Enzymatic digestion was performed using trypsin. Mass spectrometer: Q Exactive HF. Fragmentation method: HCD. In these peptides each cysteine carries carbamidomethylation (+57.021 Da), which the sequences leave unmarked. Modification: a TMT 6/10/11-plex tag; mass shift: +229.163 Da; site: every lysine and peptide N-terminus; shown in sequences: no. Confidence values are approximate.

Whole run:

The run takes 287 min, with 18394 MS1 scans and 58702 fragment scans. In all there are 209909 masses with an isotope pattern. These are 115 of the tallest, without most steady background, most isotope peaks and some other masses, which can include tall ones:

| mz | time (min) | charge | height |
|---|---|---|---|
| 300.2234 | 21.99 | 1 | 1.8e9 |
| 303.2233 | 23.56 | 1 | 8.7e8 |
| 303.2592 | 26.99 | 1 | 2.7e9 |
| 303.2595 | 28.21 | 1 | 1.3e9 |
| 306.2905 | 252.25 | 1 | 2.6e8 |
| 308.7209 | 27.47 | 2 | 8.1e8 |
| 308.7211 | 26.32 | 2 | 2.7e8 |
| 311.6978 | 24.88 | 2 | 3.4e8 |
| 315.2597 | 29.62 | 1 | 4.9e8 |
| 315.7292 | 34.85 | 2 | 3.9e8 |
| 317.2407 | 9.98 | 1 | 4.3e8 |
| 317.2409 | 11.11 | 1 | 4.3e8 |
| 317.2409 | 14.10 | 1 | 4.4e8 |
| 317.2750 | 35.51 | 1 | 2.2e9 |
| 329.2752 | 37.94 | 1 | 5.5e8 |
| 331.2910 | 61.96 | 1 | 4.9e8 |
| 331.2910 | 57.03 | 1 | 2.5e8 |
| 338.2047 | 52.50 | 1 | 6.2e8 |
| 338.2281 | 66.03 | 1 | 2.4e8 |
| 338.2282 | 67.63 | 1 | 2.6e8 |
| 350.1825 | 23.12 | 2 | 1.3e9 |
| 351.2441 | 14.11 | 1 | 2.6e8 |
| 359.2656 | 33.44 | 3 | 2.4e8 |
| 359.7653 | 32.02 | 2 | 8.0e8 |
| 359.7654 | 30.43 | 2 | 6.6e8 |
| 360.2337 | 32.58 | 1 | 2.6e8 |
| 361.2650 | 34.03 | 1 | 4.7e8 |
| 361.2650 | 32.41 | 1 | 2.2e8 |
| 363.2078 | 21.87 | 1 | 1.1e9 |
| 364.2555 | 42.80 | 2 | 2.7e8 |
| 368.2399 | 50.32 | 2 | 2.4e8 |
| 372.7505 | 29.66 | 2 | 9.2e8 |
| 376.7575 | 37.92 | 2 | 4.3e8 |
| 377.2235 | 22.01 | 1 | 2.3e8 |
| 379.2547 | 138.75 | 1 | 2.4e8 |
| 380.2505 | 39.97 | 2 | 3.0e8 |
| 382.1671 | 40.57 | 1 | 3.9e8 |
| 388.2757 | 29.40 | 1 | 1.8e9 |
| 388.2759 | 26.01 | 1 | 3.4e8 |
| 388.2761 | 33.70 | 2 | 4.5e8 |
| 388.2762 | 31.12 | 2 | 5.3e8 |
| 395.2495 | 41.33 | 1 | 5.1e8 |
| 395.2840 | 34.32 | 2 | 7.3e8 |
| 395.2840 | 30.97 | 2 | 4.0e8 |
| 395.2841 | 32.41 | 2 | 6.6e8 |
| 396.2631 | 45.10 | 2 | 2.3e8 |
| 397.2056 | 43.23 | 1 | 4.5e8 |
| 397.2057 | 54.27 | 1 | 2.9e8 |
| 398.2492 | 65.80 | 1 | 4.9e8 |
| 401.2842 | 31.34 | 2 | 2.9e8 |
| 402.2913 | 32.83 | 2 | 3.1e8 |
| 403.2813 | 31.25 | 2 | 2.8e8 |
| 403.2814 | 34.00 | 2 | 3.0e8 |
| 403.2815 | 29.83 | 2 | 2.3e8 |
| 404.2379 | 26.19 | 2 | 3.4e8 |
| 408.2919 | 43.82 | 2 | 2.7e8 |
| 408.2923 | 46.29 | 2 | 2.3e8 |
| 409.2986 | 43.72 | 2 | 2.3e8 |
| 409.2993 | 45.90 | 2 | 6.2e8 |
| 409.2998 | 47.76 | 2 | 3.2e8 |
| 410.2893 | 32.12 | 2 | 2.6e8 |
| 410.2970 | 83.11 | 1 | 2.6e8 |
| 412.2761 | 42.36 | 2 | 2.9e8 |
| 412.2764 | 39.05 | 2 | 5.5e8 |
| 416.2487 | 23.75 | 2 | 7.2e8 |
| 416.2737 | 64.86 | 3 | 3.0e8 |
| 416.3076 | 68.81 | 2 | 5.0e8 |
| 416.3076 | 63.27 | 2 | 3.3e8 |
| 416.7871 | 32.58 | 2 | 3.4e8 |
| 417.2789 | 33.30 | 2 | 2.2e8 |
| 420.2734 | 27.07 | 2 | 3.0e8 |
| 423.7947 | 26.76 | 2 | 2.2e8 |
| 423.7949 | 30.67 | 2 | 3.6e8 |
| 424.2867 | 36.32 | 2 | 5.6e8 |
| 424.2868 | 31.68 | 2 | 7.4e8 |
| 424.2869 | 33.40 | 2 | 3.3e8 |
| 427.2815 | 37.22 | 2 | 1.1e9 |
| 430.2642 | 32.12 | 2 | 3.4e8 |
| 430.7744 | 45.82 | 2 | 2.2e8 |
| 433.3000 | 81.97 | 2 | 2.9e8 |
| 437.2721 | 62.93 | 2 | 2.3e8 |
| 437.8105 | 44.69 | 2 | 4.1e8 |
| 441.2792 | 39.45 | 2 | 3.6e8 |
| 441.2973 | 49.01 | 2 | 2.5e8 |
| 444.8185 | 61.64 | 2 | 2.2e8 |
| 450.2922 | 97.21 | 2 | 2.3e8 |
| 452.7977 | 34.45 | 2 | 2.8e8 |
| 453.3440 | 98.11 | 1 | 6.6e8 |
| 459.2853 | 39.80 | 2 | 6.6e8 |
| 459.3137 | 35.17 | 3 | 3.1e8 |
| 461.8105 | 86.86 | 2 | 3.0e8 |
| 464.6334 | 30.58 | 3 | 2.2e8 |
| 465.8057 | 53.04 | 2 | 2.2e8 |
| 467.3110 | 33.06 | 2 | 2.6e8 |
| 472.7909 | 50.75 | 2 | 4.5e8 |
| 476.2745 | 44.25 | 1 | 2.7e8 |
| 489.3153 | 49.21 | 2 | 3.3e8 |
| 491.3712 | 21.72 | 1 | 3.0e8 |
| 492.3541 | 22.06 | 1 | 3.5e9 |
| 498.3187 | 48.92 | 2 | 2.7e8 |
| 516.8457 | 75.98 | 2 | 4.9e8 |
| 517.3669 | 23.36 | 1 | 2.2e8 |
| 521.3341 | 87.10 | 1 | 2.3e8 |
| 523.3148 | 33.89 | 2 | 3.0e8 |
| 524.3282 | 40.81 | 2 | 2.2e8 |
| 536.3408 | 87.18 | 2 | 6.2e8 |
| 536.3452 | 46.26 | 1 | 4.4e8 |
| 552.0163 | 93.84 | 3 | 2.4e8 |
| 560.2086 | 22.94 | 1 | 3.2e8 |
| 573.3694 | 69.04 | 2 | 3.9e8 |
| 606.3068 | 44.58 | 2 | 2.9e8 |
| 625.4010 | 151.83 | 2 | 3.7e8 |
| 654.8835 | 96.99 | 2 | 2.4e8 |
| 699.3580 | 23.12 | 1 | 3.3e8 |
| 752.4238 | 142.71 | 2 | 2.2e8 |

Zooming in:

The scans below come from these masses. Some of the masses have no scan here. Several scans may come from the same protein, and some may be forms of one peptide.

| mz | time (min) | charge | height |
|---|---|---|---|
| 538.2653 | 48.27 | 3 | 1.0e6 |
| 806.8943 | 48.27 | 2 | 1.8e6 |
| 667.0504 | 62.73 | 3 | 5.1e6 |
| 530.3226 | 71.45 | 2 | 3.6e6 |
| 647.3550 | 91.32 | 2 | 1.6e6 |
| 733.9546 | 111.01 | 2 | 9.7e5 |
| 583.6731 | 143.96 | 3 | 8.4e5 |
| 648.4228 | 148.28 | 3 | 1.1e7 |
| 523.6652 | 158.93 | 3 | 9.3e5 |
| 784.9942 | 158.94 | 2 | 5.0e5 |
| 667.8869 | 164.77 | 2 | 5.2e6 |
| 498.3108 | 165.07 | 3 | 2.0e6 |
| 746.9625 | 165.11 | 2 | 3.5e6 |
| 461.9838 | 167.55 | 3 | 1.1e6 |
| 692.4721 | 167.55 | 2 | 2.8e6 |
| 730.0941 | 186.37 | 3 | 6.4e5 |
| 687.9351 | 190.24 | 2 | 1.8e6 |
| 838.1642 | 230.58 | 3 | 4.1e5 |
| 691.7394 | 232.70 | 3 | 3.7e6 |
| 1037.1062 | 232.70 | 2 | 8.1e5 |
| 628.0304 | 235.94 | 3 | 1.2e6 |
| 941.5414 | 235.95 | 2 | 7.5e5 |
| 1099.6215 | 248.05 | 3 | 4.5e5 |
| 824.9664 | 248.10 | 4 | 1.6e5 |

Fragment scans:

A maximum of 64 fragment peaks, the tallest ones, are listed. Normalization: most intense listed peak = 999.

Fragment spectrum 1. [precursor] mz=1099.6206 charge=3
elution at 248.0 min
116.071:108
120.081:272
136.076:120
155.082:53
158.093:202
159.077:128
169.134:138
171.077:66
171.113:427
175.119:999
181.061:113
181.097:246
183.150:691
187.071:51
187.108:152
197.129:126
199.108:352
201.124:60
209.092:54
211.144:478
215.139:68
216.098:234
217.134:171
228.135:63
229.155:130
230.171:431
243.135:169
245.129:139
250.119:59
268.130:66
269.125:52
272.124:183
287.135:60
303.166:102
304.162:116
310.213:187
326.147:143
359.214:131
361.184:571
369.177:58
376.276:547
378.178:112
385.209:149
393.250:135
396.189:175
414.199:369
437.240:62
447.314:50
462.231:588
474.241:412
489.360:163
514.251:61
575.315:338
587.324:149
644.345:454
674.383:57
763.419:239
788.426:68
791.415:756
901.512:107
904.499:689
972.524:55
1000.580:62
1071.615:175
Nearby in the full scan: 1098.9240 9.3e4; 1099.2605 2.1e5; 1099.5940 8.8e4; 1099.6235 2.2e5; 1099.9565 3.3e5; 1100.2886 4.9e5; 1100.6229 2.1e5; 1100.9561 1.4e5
Assignment: EDLGFIPLVTPTSQIVGTQAVLNVLTGER
Probability: 0.99
Peak assignments:
ion	m/z
y1 +R	175.119
y2 +E	304.162
y3 +G	361.184
y3++	181.097
y4 +T	462.231
y5 +L	575.315
y6 +V	674.383
y7 +N	788.426
y8 +L	901.512
y9 +V	1000.580
y10 +A	1071.615
b1 +E	359.214
b2 +D	474.241
b3 +L	587.324
b4 +G	644.345
b5 +F	791.415
b6 +I	904.499
y1-NH3	158.093
y2-NH3	287.135
a5	763.419
int(GT)	159.077
int(LG)	171.113
int(IP-CO)	183.150
int(GE)	187.071
int(LT-H2O)	197.129
int(TP)	199.108
int(VT)	201.124
int(IP)	211.144
int(LT)	215.139
int(SQ)	216.098
int(LN)	228.135
int(PLV)	310.213
int(PTSQ)	414.199
Imm-F	120.081
tag ion	230.171

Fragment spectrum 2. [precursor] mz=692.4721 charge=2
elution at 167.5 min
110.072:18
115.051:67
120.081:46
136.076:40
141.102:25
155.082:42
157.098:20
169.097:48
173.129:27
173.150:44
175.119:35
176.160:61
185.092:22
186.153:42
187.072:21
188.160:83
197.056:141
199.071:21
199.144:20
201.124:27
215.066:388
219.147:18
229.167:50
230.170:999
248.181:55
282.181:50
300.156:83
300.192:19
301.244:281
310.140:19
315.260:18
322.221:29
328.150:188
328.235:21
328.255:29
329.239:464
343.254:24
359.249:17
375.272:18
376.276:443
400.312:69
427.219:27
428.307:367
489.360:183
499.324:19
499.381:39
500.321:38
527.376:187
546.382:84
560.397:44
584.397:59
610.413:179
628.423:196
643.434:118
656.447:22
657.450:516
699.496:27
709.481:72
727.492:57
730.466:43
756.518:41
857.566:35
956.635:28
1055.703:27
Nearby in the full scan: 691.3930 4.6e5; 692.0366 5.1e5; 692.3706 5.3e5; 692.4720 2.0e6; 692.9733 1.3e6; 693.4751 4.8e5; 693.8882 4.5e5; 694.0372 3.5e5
Assignment: VVVTVPALK
Probability: 0.99
Peak assignments:
ion	m/z
y1 +K	376.276
y2 +L	489.360
y3 +A	560.397
y4 +P	657.450
y5 +V	756.518
y6 +T	857.566
y7 +V	956.635
y8 +V	1055.703
b1 +V	329.239
b2 +V	428.307
b3 +V	527.376
b4 +T	628.423
b5 +V	727.492
y1-NH3	359.249
b4-H2O	610.413
b5-H2O	709.481
a1	301.244
a2	400.312
a3	499.381
a5	699.496
int(PA-CO)	141.102
int(PA)	169.097
int(VT-CO)	173.129
int(VV)	199.144
int(VT)	201.124
int(PAL)	282.181
int(VVT)	300.192
tag ion	230.170

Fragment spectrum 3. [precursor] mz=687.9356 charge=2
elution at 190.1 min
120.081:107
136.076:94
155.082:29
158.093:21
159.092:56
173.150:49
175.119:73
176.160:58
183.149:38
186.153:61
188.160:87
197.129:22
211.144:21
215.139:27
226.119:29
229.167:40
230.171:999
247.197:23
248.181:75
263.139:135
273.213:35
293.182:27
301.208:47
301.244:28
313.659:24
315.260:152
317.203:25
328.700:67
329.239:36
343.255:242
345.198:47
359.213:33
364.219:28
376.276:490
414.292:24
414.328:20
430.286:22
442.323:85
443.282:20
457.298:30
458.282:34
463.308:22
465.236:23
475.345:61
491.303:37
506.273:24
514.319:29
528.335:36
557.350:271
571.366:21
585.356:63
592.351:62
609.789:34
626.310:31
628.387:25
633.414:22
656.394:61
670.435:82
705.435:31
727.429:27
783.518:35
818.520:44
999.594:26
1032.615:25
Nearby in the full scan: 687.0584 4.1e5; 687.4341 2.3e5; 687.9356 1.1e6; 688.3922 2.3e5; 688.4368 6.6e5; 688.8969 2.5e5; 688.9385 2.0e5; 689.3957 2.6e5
Assignment: IVDLLTDK
Probability: 0.99
Peak assignments:
ion	m/z
y1 +K	376.276
y2 +D	491.303
y3 +T	592.351
y4 +L	705.435
y5 +L	818.520
y7 +VD	1032.615
b1 +I	343.255
b2 +V	442.323
b3 +D	557.350
b4 +L	670.435
b5 +L	783.518
b7 +TD	999.594
a1	315.260
a2	414.328
tag ion	230.171

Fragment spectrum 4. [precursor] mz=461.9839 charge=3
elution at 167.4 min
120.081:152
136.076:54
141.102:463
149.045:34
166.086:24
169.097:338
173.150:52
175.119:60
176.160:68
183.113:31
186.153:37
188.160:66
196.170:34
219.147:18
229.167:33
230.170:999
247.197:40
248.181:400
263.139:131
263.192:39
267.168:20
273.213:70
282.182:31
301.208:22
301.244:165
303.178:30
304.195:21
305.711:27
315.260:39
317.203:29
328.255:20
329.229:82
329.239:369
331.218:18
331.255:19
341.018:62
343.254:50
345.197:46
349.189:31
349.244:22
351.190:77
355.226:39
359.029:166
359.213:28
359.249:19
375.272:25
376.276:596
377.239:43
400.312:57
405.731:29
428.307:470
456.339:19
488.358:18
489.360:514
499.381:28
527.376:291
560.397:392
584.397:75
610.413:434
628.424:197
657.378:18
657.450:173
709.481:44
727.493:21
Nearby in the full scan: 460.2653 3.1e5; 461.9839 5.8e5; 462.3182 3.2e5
The same neutral mass as scan 2, at another charge and at about the same time. Shared peaks include that scan's b2, b3, b4, b5, y1, y2, y3 and y4.
Assignment: VVVTVPALK
Probability: 0.99
Peak assignments:
ion	m/z
y1 +K	376.276
y2 +L	489.360
y3 +A	560.397
y4 +P	657.450
y4++	329.229
b1 +V	329.239
b2 +V	428.307
b3 +V	527.376
b4 +T	628.424
b5 +V	727.493
y1-NH3	359.249
b4-H2O	610.413
b5-H2O	709.481
a1	301.244
a2	400.312
a3	499.381
int(PA-CO)	141.102
int(PA)	169.097
int(PAL)	282.182
tag ion	230.170

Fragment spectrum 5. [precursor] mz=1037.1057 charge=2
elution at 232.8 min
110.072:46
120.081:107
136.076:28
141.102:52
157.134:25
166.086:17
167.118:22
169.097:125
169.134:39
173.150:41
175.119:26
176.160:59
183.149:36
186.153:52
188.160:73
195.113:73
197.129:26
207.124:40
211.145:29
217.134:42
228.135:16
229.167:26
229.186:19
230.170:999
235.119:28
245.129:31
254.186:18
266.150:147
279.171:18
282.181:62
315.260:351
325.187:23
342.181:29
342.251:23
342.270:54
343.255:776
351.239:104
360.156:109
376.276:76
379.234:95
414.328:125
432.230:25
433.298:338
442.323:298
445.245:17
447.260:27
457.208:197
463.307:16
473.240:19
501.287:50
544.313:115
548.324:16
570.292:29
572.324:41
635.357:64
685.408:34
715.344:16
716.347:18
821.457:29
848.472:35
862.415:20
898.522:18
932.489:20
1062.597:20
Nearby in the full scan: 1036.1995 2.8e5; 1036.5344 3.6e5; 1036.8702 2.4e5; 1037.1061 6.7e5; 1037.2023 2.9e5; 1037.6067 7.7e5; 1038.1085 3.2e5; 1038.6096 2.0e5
Assignment: LVPPFDILQSVSDGK
Probability: 0.99
Peak assignments:
ion	m/z
y1 +K	376.276
y2 +G	433.298
y3 +D	548.324
y4 +S	635.357
y6 +SV	821.457
y8 +LQ	1062.597
b1 +L	343.255
b2 +V	442.323
b6	898.522
y7-NH3	932.489
a1	315.260
a2	414.328
int(PP-CO)	167.118
int(VP-CO)	169.134
int(PP)	195.113
int(VP)	197.129
int(PF-CO)	217.134
int(PF)	245.129
int(PPF)	342.181
int(PFD)	360.156
int(PPFD)	457.208
int(PFDI)	473.240
int(PPFDI)	570.292
Imm-F	120.081
tag ion	230.170

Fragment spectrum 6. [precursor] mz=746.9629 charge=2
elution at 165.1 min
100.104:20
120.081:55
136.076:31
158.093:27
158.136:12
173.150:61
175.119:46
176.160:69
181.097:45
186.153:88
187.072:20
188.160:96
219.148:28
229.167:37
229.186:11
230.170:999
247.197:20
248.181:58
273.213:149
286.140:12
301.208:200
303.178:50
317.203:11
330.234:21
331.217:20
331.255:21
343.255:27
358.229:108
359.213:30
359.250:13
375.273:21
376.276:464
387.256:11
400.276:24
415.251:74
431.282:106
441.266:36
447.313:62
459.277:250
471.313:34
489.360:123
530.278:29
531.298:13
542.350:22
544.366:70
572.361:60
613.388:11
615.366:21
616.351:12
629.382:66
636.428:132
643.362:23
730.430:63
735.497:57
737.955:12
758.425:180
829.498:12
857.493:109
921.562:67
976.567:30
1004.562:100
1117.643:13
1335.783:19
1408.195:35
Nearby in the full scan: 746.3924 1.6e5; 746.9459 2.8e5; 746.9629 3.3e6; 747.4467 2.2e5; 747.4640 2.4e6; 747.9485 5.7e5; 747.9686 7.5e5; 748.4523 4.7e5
Assignment: AGTIGEVFIK
Probability: 0.99
Peak assignments:
ion	m/z
y1 +K	376.276
y2 +I	489.360
y3 +F	636.428
y4 +V	735.497
y6 +GE	921.562
b1 +A	301.208
b2 +G	358.229
b3 +T	459.277
b4 +I	572.361
b5 +G	629.382
b6 +E	758.425
b7 +V	857.493
b8 +F	1004.562
b9 +I	1117.643
y1-NH3	359.250
b3-H2O	441.266
a1	273.213
a2	330.234
a3	431.282
a4	544.366
a6	730.430
a7	829.498
a8	976.567
parent-H2O++	737.955
int(GE)	187.072
int(GEV)	286.140
Imm-F	120.081
tag ion	230.170

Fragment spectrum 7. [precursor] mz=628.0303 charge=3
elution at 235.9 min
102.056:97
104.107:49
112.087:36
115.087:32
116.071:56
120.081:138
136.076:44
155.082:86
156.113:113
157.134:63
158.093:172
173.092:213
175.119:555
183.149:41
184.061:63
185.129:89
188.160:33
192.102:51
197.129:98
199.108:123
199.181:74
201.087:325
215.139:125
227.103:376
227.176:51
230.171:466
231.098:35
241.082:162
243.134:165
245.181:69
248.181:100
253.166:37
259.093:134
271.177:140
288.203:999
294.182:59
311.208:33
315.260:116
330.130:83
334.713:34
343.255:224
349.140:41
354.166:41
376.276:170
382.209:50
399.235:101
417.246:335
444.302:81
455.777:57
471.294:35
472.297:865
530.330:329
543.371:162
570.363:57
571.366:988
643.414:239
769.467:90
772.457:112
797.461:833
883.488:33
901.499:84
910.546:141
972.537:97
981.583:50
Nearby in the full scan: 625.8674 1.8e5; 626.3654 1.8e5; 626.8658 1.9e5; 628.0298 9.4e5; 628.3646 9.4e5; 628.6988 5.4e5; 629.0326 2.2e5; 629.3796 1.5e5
Assignment: IEVPEIAEELIEIR
Probability: 0.99
Peak assignments:
ion	m/z
y1 +R	175.119
y2 +I	288.203
y3 +E	417.246
y4 +I	530.330
y5 +L	643.414
y6 +E	772.457
y7 +E	901.499
y8 +A	972.537
b1 +I	343.255
b2 +E	472.297
b3 +V	571.366
b5 +PE	797.461
b6 +I	910.546
b7 +A	981.583
y1-NH3	158.093
y2-NH3	271.177
y3-H2O	399.235
y7-H2O	883.488
a1	315.260
a2	444.302
a3	543.371
a5	769.467
int(IA-CO)	157.134
int(AE-CO)	173.092
int(IA)	185.129
int(VP)	197.129
int(PE-CO)	199.108
int(LI-CO)	199.181
int(AE)	201.087
int(EI-CO)	215.139
int(PE)	227.103
int(LI)	227.176
int(EE-CO)	231.098
int(EE-H2O)	241.082
int(EI)	243.134
int(EE)	259.093
int(AEE)	330.130
Imm-E	102.056
Imm-R-NH3	112.087
tag ion	230.171

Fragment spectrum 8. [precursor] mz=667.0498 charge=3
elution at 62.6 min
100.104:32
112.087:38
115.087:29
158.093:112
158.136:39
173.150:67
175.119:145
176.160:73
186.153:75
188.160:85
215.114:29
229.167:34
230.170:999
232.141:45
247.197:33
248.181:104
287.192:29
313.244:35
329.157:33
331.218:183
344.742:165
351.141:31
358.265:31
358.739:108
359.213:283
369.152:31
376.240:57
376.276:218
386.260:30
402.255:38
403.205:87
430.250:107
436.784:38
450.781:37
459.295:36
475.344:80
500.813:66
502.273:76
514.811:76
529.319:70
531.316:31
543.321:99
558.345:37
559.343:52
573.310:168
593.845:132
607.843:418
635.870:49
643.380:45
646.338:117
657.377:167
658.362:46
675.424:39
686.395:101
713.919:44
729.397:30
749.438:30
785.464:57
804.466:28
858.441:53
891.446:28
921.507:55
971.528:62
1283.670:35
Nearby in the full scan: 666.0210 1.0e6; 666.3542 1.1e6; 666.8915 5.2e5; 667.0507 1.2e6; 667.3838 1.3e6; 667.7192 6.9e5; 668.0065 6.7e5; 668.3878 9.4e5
Assignment: EKPSQGEVIAVGNGR
Probability: 0.99
Peak assignments:
ion	m/z
y1 +R	175.119
y2 +G	232.141
y4 +GN	403.205
y5 +V	502.273
y6 +A	573.310
y7 +I	686.395
y8 +V	785.464
y10 +GE	971.528
y13 +PSQ	1283.670
b1 +E	359.213
b2++ +K	358.739
b4++ +PS	450.781
b5++ +Q	514.811
b6++ +G	543.321
b7++ +E	607.843
b8++ +V	657.377
b9++ +I	713.919
b10++ +A	749.438
y1-NH3	158.093
y2-NH3	215.114
y3-NH3	329.157
a1	331.218
Imm-R-NH3	112.087
tag ion	230.170

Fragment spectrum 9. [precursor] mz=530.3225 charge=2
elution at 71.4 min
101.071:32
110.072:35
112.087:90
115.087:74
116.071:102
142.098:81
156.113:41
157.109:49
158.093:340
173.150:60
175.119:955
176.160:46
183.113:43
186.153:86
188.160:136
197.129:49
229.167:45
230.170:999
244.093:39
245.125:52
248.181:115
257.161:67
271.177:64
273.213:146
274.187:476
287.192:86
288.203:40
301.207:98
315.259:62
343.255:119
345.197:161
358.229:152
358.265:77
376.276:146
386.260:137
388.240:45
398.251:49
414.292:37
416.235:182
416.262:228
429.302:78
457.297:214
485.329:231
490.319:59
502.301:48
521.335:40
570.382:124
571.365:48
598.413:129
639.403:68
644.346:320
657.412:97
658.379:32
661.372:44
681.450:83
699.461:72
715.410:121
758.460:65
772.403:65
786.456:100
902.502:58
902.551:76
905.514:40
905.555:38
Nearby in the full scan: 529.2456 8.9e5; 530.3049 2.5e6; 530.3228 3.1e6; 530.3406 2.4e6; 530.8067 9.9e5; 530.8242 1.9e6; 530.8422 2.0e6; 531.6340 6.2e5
Assignment: AGVLSEVR
Probability: 0.90
Other possibilities: GAVISLDR (0.05)
Another sequence also explains some of the peaks.
From: DUF7605 domain-containing protein (EMIHUDRAFT_456065, R1DAL7)
Peak assignments under the best match:
ion	m/z
y1 +R	175.119
y2 +V	274.187
b1 +A	301.207
b2 +G	358.229
b3 +V	457.297
b4 +L	570.382
b5 +S	657.412
b6 +E	786.456
y1-H2O	157.109
y1-NH3	158.093
y2-NH3	257.161
b5-H2O	639.403
a1	273.213
a3	429.302
a6	758.460
Imm-R-NH3	112.087
tag ion	230.170

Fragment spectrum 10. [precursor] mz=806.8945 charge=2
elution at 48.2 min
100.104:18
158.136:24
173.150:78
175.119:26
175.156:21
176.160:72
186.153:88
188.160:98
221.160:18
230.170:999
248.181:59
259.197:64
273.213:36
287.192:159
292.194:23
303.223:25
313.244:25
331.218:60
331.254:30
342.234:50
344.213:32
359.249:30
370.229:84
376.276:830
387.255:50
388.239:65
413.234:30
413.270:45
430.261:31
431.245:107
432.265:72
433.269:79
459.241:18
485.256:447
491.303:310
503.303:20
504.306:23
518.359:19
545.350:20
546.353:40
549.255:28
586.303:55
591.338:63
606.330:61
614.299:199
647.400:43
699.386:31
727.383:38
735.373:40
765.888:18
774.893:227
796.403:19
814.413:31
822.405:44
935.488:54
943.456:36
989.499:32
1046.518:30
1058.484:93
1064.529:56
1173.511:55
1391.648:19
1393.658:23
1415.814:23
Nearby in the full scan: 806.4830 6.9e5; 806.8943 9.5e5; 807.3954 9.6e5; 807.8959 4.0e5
Assignment: GM[Oxidation]DELSEDDK
Probability: 0.99
Peak assignments:
ion	m/z
y1 +K	376.276
y2 +D	491.303
y3 +D	606.330
y4 +E	735.373
y5 +S	822.405
y6 +L	935.488
y7 +E	1064.529
b1 +G	287.192
b3 +M[Oxidation]D	549.255
y1-NH3	359.249
y6-H2O++	459.241
y7-H2O	1046.518
b2-CH4SO	370.229
b3-CH4SO	485.256
b4-CH4SO	614.299
b5-CH4SO	727.383
b6-CH4SO	814.413
b7-CH4SO	943.456
b8-CH4SO	1058.484
b9-CH4SO	1173.511
a1	259.197
parent-CH4SO++	774.893
tag ion	230.170

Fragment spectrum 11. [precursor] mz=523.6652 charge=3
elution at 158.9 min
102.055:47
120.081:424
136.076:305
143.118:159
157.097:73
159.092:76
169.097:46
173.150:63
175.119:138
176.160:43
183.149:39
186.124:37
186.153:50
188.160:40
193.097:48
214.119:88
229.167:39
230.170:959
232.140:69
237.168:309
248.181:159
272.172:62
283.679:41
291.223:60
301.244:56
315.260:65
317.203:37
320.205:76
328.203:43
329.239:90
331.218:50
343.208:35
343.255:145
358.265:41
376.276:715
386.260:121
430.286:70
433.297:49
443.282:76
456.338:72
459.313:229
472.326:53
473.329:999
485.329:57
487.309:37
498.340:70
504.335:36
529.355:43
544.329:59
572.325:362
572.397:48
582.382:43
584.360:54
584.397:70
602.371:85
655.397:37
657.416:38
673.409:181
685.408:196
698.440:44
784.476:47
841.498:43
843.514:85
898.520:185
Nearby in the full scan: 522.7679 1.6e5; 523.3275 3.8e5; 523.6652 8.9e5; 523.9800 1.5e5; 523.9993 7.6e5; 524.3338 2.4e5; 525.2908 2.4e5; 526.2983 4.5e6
Assignment: VNEIVGGVVPK
Probability: 0.99
Peak assignments:
ion	m/z
y1 +K	376.276
y2 +P	473.329
y2++	237.168
y3 +V	572.397
b1 +V	329.239
b2 +N	443.282
b3 +E	572.325
b4 +I	685.408
b5 +V	784.476
b6 +G	841.498
b7 +G	898.520
y1-H2O	358.265
a1	301.244
a3	544.329
a4	657.416
int(VGG)	214.119
Imm-E	102.055
tag ion	230.170

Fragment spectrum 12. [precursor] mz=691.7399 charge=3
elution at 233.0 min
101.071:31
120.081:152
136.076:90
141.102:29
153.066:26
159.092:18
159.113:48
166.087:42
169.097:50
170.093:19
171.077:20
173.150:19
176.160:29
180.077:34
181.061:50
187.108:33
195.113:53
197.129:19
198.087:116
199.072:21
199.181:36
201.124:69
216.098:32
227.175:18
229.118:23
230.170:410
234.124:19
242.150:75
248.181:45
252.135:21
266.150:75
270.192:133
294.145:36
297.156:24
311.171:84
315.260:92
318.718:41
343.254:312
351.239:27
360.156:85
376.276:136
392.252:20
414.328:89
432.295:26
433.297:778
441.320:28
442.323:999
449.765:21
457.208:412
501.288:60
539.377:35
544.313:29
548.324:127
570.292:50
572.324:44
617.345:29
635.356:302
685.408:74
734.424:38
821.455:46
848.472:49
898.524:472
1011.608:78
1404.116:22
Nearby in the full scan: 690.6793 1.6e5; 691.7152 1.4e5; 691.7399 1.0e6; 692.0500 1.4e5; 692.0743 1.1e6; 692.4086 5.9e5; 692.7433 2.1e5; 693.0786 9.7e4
Same neutral mass as scan 5, at another charge and at about the same time. Recurring here: that scan's b1, b2, b6, y1, y2, y3, y4 and y6.
Assignment: LVPPFDILQSVSDGK
Probability: 0.99
Peak assignments:
ion	m/z
y1 +K	376.276
y2 +G	433.297
y3 +D	548.324
y4 +S	635.356
y5 +V	734.424
y6 +S	821.455
b1 +L	343.254
b2 +V	442.323
b3 +P	539.377
b6 +PFD	898.524
b7 +I	1011.608
y3-NH3++	266.150
y4-H2O	617.345
a1	315.260
a2	414.328
int(SV-CO)	159.113
int(SV-H2O)	169.097
int(SV)	187.108
int(PP)	195.113
int(VP)	197.129
int(QS-H2O)	198.087
int(IL-CO)	199.181
int(DI-CO)	201.124
int(QS)	216.098
int(IL)	227.175
int(DI)	229.118
int(LQ)	242.150
int(PFD)	360.156
int(PPFD)	457.208
int(PPFDI)	570.292
Imm-Q	101.071
Imm-F	120.081
tag ion	230.170

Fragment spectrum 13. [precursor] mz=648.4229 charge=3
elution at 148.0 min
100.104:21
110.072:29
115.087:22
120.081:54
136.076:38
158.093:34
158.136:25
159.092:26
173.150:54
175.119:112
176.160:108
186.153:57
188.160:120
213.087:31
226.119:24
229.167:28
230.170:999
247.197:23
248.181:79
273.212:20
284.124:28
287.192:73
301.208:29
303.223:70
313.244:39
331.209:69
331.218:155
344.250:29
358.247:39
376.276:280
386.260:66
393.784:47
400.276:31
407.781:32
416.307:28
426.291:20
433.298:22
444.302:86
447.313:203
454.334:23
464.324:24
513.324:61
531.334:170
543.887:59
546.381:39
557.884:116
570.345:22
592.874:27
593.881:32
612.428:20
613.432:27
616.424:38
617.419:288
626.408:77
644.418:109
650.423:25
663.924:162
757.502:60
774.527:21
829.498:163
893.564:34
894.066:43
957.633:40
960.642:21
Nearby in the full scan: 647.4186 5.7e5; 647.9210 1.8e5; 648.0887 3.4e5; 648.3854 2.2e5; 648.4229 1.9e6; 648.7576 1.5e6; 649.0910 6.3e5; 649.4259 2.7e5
Assignment: TLSIIKPDAVAK
Probability: 0.99
Peak assignments:
ion	m/z
y1 +K	376.276
y2 +A	447.313
y3 +V	546.381
y4 +A	617.419
y6 +PD	829.498
y7++ +K	593.881
y8++ +I	650.423
b1 +T	331.218
b2 +L	444.302
b3 +S	531.334
b4 +I	644.418
b5 +I	757.502
b6++ +K	557.884
b8++ +PD	663.924
b2-H2O	426.291
b3-H2O	513.324
b4-H2O	626.408
a1	303.223
a2	416.307
a4	616.424
int(PD)	213.087
int(PDA)	284.124
int(KPD)	570.345
tag ion	230.170

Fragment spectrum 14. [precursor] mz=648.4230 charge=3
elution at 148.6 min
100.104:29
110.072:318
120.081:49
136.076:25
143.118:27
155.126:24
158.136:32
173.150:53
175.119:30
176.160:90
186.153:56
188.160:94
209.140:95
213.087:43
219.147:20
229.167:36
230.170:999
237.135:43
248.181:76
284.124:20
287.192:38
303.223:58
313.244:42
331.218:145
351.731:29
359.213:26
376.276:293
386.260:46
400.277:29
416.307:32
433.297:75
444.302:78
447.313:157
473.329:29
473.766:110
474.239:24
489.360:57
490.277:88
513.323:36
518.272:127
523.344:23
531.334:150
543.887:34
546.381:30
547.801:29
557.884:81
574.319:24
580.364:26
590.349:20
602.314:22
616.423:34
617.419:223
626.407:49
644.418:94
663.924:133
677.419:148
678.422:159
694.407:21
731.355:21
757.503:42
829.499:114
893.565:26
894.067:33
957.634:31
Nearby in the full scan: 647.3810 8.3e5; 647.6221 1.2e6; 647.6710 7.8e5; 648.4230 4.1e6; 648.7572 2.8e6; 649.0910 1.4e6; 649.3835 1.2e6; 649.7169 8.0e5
The same precursor as scan 13. Recurring here: scan 13's b5, b6++, b8++, y1, y2, y3, y4 and y6.
Assignment: TLSIIKPDAVAK
Probability: 0.99
Peak assignments:
ion	m/z
y1 +K	376.276
y2 +A	447.313
y3 +V	546.381
y4 +A	617.419
y6 +PD	829.499
b1 +T	331.218
b2 +L	444.302
b3 +S	531.334
b4 +I	644.418
b5 +I	757.503
b6++ +K	557.884
b8++ +PD	663.924
b3-H2O	513.323
b4-H2O	626.407
a1	303.223
a2	416.307
a4	616.423
int(PDA)	284.124
tag ion	230.170

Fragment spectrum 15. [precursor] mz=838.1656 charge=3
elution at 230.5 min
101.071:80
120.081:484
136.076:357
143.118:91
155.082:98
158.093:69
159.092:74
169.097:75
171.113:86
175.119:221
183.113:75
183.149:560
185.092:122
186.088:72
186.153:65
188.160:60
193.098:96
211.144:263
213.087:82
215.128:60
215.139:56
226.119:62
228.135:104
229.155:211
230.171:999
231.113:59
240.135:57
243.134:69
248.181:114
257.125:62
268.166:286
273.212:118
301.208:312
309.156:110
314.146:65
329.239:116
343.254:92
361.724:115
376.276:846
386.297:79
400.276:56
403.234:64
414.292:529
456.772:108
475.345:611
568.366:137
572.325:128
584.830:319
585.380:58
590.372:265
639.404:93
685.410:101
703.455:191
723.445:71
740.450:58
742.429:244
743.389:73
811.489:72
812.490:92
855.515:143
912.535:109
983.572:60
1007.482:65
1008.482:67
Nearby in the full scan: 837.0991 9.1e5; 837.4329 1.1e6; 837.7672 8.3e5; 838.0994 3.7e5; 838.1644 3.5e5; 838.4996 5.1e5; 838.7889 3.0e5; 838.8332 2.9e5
Assignment: VNELGIGAQGLGGLTTVLDVK
Probability: 0.99
Peak assignments:
ion	m/z
y1 +K	376.276
y2 +V	475.345
y3 +D	590.372
y4 +L	703.455
b1 +V	329.239
b3 +NE	572.325
b4 +L	685.410
b5 +G	742.429
b6 +I	855.515
b7 +G	912.535
b8 +A	983.572
int(GIG)	228.135
int(GAQ)	257.125
int(GAQG)	314.146
Imm-Q	101.071
tag ion	230.171

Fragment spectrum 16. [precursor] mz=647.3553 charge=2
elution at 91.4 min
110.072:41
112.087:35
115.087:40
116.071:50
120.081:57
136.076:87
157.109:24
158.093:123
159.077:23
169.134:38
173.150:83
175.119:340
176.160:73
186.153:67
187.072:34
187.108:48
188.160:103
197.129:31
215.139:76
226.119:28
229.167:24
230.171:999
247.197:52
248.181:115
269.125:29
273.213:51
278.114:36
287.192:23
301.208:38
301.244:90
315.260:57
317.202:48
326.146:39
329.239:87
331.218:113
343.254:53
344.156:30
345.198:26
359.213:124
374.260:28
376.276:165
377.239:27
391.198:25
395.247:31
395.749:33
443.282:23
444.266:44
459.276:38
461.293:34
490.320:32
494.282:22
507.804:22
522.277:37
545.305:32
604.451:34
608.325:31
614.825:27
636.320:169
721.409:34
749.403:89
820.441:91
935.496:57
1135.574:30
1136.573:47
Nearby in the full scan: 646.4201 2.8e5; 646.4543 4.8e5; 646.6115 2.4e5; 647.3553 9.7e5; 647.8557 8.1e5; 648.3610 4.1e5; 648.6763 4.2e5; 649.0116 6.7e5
Assignment: EYNLALGER
Probability: 0.99
Peak assignments:
ion	m/z
y1 +R	175.119
y5	545.305
y8 +YNL	935.496
b1 +E	359.213
b2 +Y	522.277
b3 +N	636.320
b4 +L	749.403
b5 +A	820.441
y1-H2O	157.109
y1-NH3	158.093
y3-NH3	344.156
a1	331.218
a2	494.282
a3	608.325
a4	721.409
int(YNL)	391.198
Imm-R-NH3	112.087
Imm-Y	136.076
tag ion	230.171

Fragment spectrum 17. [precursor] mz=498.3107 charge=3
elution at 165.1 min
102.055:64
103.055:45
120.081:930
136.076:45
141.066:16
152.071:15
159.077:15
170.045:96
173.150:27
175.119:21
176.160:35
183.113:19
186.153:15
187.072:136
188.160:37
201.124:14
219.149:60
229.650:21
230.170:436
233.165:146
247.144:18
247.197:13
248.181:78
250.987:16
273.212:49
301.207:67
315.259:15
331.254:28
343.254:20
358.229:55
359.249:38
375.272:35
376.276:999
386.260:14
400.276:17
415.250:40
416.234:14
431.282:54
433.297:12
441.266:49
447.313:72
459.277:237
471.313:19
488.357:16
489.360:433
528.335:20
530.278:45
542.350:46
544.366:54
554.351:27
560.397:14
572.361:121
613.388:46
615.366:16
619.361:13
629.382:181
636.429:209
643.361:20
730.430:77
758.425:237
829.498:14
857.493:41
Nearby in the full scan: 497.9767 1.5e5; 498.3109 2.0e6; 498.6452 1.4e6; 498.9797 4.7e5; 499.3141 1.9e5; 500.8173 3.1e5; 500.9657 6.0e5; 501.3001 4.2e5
Same neutral mass as scan 6, in a different charge state and at about the same time. Recurring here: scan 6's b3, b4, b5, b6, b7, y1, y2 and y3.
Assignment: AGTIGEVFIK
Probability: 0.99
Peak assignments:
ion	m/z
y1 +K	376.276
y2 +I	489.360
y3 +F	636.429
b1 +A	301.207
b2 +G	358.229
b3 +T	459.277
b4 +I	572.361
b5 +G	629.382
b6 +E	758.425
b7 +V	857.493
y1-NH3	359.249
b3-H2O	441.266
b4-H2O	554.351
a1	273.212
a3	431.282
a4	544.366
a6	730.430
a7	829.498
int(GT-H2O)	141.066
int(GT)	159.077
int(GE)	187.072
int(VF-CO)	219.149
int(VF)	247.144
Imm-E	102.055
Imm-F	120.081
tag ion	230.170

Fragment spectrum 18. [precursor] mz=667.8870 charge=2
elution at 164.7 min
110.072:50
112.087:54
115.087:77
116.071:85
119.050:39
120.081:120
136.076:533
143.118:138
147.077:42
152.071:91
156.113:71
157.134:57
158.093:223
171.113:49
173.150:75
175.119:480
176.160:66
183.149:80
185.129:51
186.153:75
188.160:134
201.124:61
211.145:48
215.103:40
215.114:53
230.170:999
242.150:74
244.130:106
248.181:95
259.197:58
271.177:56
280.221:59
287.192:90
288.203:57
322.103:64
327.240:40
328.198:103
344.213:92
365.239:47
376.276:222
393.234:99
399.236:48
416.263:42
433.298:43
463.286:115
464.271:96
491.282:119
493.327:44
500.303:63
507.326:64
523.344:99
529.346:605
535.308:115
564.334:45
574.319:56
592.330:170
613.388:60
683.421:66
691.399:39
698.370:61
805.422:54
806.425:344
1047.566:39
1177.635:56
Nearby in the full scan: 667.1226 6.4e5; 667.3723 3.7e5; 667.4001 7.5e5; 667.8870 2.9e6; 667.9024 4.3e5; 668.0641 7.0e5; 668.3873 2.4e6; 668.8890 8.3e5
Assignment: GGFTVDLAGIR
Probability: 0.99
Peak assignments:
ion	m/z
y1 +R	175.119
y2 +I	288.203
y4 +AG	416.263
y5 +L	529.346
b1 +G	287.192
b2 +G	344.213
b3 +F	491.282
b4 +T	592.330
b5 +V	691.399
b6 +D	806.425
b9 +LAG	1047.566
y1-NH3	158.093
y2-NH3	271.177
y3-NH3	328.198
y4-NH3	399.236
b4-H2O	574.319
a1	259.197
a3	463.286
a4	564.334
int(LAG)	242.150
Imm-R-NH3	112.087
Imm-F	120.081
tag ion	230.170

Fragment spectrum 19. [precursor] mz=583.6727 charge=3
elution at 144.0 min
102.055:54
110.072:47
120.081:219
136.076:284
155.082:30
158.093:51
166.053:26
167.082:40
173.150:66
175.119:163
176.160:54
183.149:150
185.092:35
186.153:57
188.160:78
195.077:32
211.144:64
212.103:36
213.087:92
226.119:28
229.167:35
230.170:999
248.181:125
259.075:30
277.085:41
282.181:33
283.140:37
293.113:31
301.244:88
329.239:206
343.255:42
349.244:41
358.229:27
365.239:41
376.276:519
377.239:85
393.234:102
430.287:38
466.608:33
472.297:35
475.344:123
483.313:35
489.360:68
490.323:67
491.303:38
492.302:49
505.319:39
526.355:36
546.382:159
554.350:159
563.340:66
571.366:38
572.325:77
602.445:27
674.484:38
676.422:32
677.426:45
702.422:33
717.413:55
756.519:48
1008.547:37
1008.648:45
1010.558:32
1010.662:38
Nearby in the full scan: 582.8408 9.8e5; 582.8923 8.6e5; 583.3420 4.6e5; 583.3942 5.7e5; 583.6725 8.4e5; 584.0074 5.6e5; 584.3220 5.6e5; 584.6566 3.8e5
Assignment: VPGAYEM[Oxidation]PLAVK
Probability: 0.99
Peak assignments:
ion	m/z
y1 +K	376.276
y2 +V	475.344
y3 +A	546.382
y5 +PL	756.519
b1 +V	329.239
b3 +PG	483.313
b4 +A	554.350
b5 +Y	717.413
a1	301.244
a4	526.355
int(PGA)	226.119
int(PLA)	282.181
Imm-E	102.055
Imm-Y	136.076
tag ion	230.170

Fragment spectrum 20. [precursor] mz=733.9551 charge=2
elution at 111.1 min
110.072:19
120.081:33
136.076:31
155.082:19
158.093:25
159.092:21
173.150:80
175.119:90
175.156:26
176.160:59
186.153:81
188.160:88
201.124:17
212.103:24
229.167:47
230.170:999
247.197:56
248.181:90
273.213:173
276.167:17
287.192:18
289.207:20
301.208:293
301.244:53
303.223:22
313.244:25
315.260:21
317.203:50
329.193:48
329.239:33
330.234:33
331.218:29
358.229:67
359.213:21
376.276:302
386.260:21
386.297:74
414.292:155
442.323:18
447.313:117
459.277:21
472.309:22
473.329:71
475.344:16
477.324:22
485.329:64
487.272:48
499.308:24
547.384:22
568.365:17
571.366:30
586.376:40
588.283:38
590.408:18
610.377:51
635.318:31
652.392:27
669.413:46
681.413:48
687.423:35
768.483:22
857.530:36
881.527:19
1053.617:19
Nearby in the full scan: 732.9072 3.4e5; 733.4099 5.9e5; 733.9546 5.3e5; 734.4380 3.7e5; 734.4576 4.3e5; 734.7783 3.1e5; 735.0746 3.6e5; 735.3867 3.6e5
Assignment: AIATTVAYAK
Probability: 0.99
Peak assignments:
ion	m/z
y1 +K	376.276
y2 +A	447.313
y3 +Y	610.377
y4 +A	681.413
y6 +TV	881.527
y8 +AT	1053.617
b1 +A	301.208
b2 +I	414.292
b3 +A	485.329
b4 +T	586.376
b5 +T	687.423
b7 +VA	857.530
b4-H2O	568.365
b5-H2O	669.413
b6-H2O	768.483
a1	273.213
a2	386.297
Imm-Y	136.076
tag ion	230.170

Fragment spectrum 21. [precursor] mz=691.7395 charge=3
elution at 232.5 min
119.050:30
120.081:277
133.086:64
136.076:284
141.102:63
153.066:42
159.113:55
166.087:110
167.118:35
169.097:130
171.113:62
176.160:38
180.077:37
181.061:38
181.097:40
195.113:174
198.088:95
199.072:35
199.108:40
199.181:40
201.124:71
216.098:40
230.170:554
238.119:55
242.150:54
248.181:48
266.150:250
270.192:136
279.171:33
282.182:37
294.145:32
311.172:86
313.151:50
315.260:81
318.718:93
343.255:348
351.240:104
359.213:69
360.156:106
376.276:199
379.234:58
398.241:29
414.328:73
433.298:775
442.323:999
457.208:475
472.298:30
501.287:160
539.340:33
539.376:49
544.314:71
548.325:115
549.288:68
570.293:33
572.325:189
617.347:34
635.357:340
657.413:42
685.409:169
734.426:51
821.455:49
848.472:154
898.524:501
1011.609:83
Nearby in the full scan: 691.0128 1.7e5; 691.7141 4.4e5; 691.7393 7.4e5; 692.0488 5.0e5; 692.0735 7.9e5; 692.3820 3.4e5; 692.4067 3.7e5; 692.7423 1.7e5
Same neutral mass as scan 5, in a different charge state and at about the same time. The peaks in common include scan 5's b1, b2, b6, y1, y2, y3, y4 and y6.
Assignment: LVPPFDILQSVSDGK
Probability: 0.99
Peak assignments:
ion	m/z
y1 +K	376.276
y2 +G	433.298
y3 +D	548.325
y4 +S	635.357
y5 +V	734.426
y6 +S	821.455
b1 +L	343.255
b2 +V	442.323
b3 +P	539.376
b6 +PFD	898.524
b7 +I	1011.609
y3-NH3++	266.150
y4-H2O	617.347
a1	315.260
a2	414.328
int(PP-CO)	167.118
int(PP)	195.113
int(QS-H2O)	198.088
int(QS)	216.098
int(LQ)	242.150
int(PFD)	360.156
int(PPFD)	457.208
int(PPFDI)	570.293
Imm-F	120.081
tag ion	230.170

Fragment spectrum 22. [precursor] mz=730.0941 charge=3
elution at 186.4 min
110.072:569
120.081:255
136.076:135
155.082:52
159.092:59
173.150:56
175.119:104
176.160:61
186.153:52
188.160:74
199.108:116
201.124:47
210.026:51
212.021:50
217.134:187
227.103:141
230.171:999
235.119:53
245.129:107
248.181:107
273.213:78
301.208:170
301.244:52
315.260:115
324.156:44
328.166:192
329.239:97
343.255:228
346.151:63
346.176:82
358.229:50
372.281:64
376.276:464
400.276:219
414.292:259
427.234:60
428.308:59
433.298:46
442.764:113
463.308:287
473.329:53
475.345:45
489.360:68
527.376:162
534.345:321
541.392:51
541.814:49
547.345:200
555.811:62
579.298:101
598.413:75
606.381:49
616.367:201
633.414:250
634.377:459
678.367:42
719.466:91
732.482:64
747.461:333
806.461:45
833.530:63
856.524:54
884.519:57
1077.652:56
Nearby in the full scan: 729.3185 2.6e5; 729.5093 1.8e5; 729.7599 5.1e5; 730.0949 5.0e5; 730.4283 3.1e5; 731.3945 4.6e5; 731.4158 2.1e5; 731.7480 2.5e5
Assignment: AVFSLHPEPFTVVASK picked at isotope +1
Probability: 0.99
Peak assignments:
ion	m/z
y1 +K	376.276
y2 +S	463.308
y3 +A	534.345
y4 +V	633.414
y5 +V	732.482
y6 +T	833.530
y8 +PF	1077.652
b1 +A	301.208
b2 +V	400.276
b3 +F	547.345
b4 +S	634.377
b5 +L	747.461
b6 +H	884.519
b6++	442.764
b8++ +PE	555.811
y5-NH3++	358.229
b4-H2O	616.367
a1	273.213
a2	372.281
a4	606.381
a5	719.466
a6	856.524
int(PE-CO)	199.108
int(SL)	201.124
int(PF-CO)	217.134
int(PE)	227.103
int(HP)	235.119
int(PF)	245.129
int(PEP)	324.156
int(PFT-H2O)	328.166
int(PFT)	346.176
Imm-H	110.072
Imm-F	120.081
tag ion	230.171

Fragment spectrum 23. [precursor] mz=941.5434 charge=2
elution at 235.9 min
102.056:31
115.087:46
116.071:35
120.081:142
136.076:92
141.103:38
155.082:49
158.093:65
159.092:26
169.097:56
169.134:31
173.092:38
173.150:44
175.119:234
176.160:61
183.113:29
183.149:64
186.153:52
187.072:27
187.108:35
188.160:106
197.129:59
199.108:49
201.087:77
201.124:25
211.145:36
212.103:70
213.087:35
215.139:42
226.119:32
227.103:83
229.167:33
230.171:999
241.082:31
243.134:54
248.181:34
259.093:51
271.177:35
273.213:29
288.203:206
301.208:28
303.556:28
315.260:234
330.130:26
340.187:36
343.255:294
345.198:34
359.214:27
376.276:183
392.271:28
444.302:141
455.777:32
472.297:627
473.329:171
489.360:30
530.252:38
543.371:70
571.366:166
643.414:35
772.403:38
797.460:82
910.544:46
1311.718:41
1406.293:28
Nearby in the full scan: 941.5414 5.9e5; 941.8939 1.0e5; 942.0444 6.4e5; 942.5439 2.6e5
Same neutral mass as scan 7, at another charge and at about the same time. Shared peaks include that scan's b1, b2, b3, b5, b6, y1, y2 and y5.
Assignment: IEVPEIAEELIEIR
Probability: 0.99
Peak assignments:
ion	m/z
y1 +R	175.119
y2 +I	288.203
y5 +LIE	643.414
y11	1311.718
b1 +I	343.255
b2 +E	472.297
b3 +V	571.366
b5 +PE	797.460
b6 +I	910.544
y1-NH3	158.093
y2-NH3	271.177
a1	315.260
a2	444.302
a3	543.371
int(AEE)	330.130
int(PEI)	340.187
Imm-E	102.056
tag ion	230.171

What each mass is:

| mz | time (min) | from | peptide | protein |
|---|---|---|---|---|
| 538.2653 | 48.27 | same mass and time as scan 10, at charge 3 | GM[Oxidation]DELSEDDK | - |
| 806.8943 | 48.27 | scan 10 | GM[Oxidation]DELSEDDK | - |
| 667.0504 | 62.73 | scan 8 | EKPSQGEVIAVGNGR | - |
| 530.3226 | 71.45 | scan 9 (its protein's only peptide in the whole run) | AGVLSEVR | DUF7605 domain-containing protein (R1DAL7) (rests on one peptide) |
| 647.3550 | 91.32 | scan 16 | EYNLALGER | - |
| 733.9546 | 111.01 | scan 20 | AIATTVAYAK | - |
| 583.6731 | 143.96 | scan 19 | VPGAYEM[Oxidation]PLAVK | - |
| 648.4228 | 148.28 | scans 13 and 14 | TLSIIKPDAVAK | - |
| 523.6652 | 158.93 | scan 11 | VNEIVGGVVPK | - |
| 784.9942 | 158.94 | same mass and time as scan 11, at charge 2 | VNEIVGGVVPK | - |
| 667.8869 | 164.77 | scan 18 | GGFTVDLAGIR | - |
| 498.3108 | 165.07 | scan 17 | AGTIGEVFIK | - |
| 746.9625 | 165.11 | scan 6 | AGTIGEVFIK | - |
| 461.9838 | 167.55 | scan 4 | VVVTVPALK | - |
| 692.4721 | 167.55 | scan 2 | VVVTVPALK | - |
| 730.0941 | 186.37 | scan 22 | AVFSLHPEPFTVVASK picked at isotope +1 | - |
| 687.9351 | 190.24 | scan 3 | IVDLLTDK | - |
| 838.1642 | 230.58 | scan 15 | VNELGIGAQGLGGLTTVLDVK | - |
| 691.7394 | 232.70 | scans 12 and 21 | LVPPFDILQSVSDGK | - |
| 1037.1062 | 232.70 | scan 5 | LVPPFDILQSVSDGK | - |
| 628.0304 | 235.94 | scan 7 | IEVPEIAEELIEIR | - |
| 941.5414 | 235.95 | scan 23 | IEVPEIAEELIEIR | - |
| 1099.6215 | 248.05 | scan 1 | EDLGFIPLVTPTSQIVGTQAVLNVLTGER | - |
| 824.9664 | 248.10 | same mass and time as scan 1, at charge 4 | EDLGFIPLVTPTSQIVGTQAVLNVLTGER | - |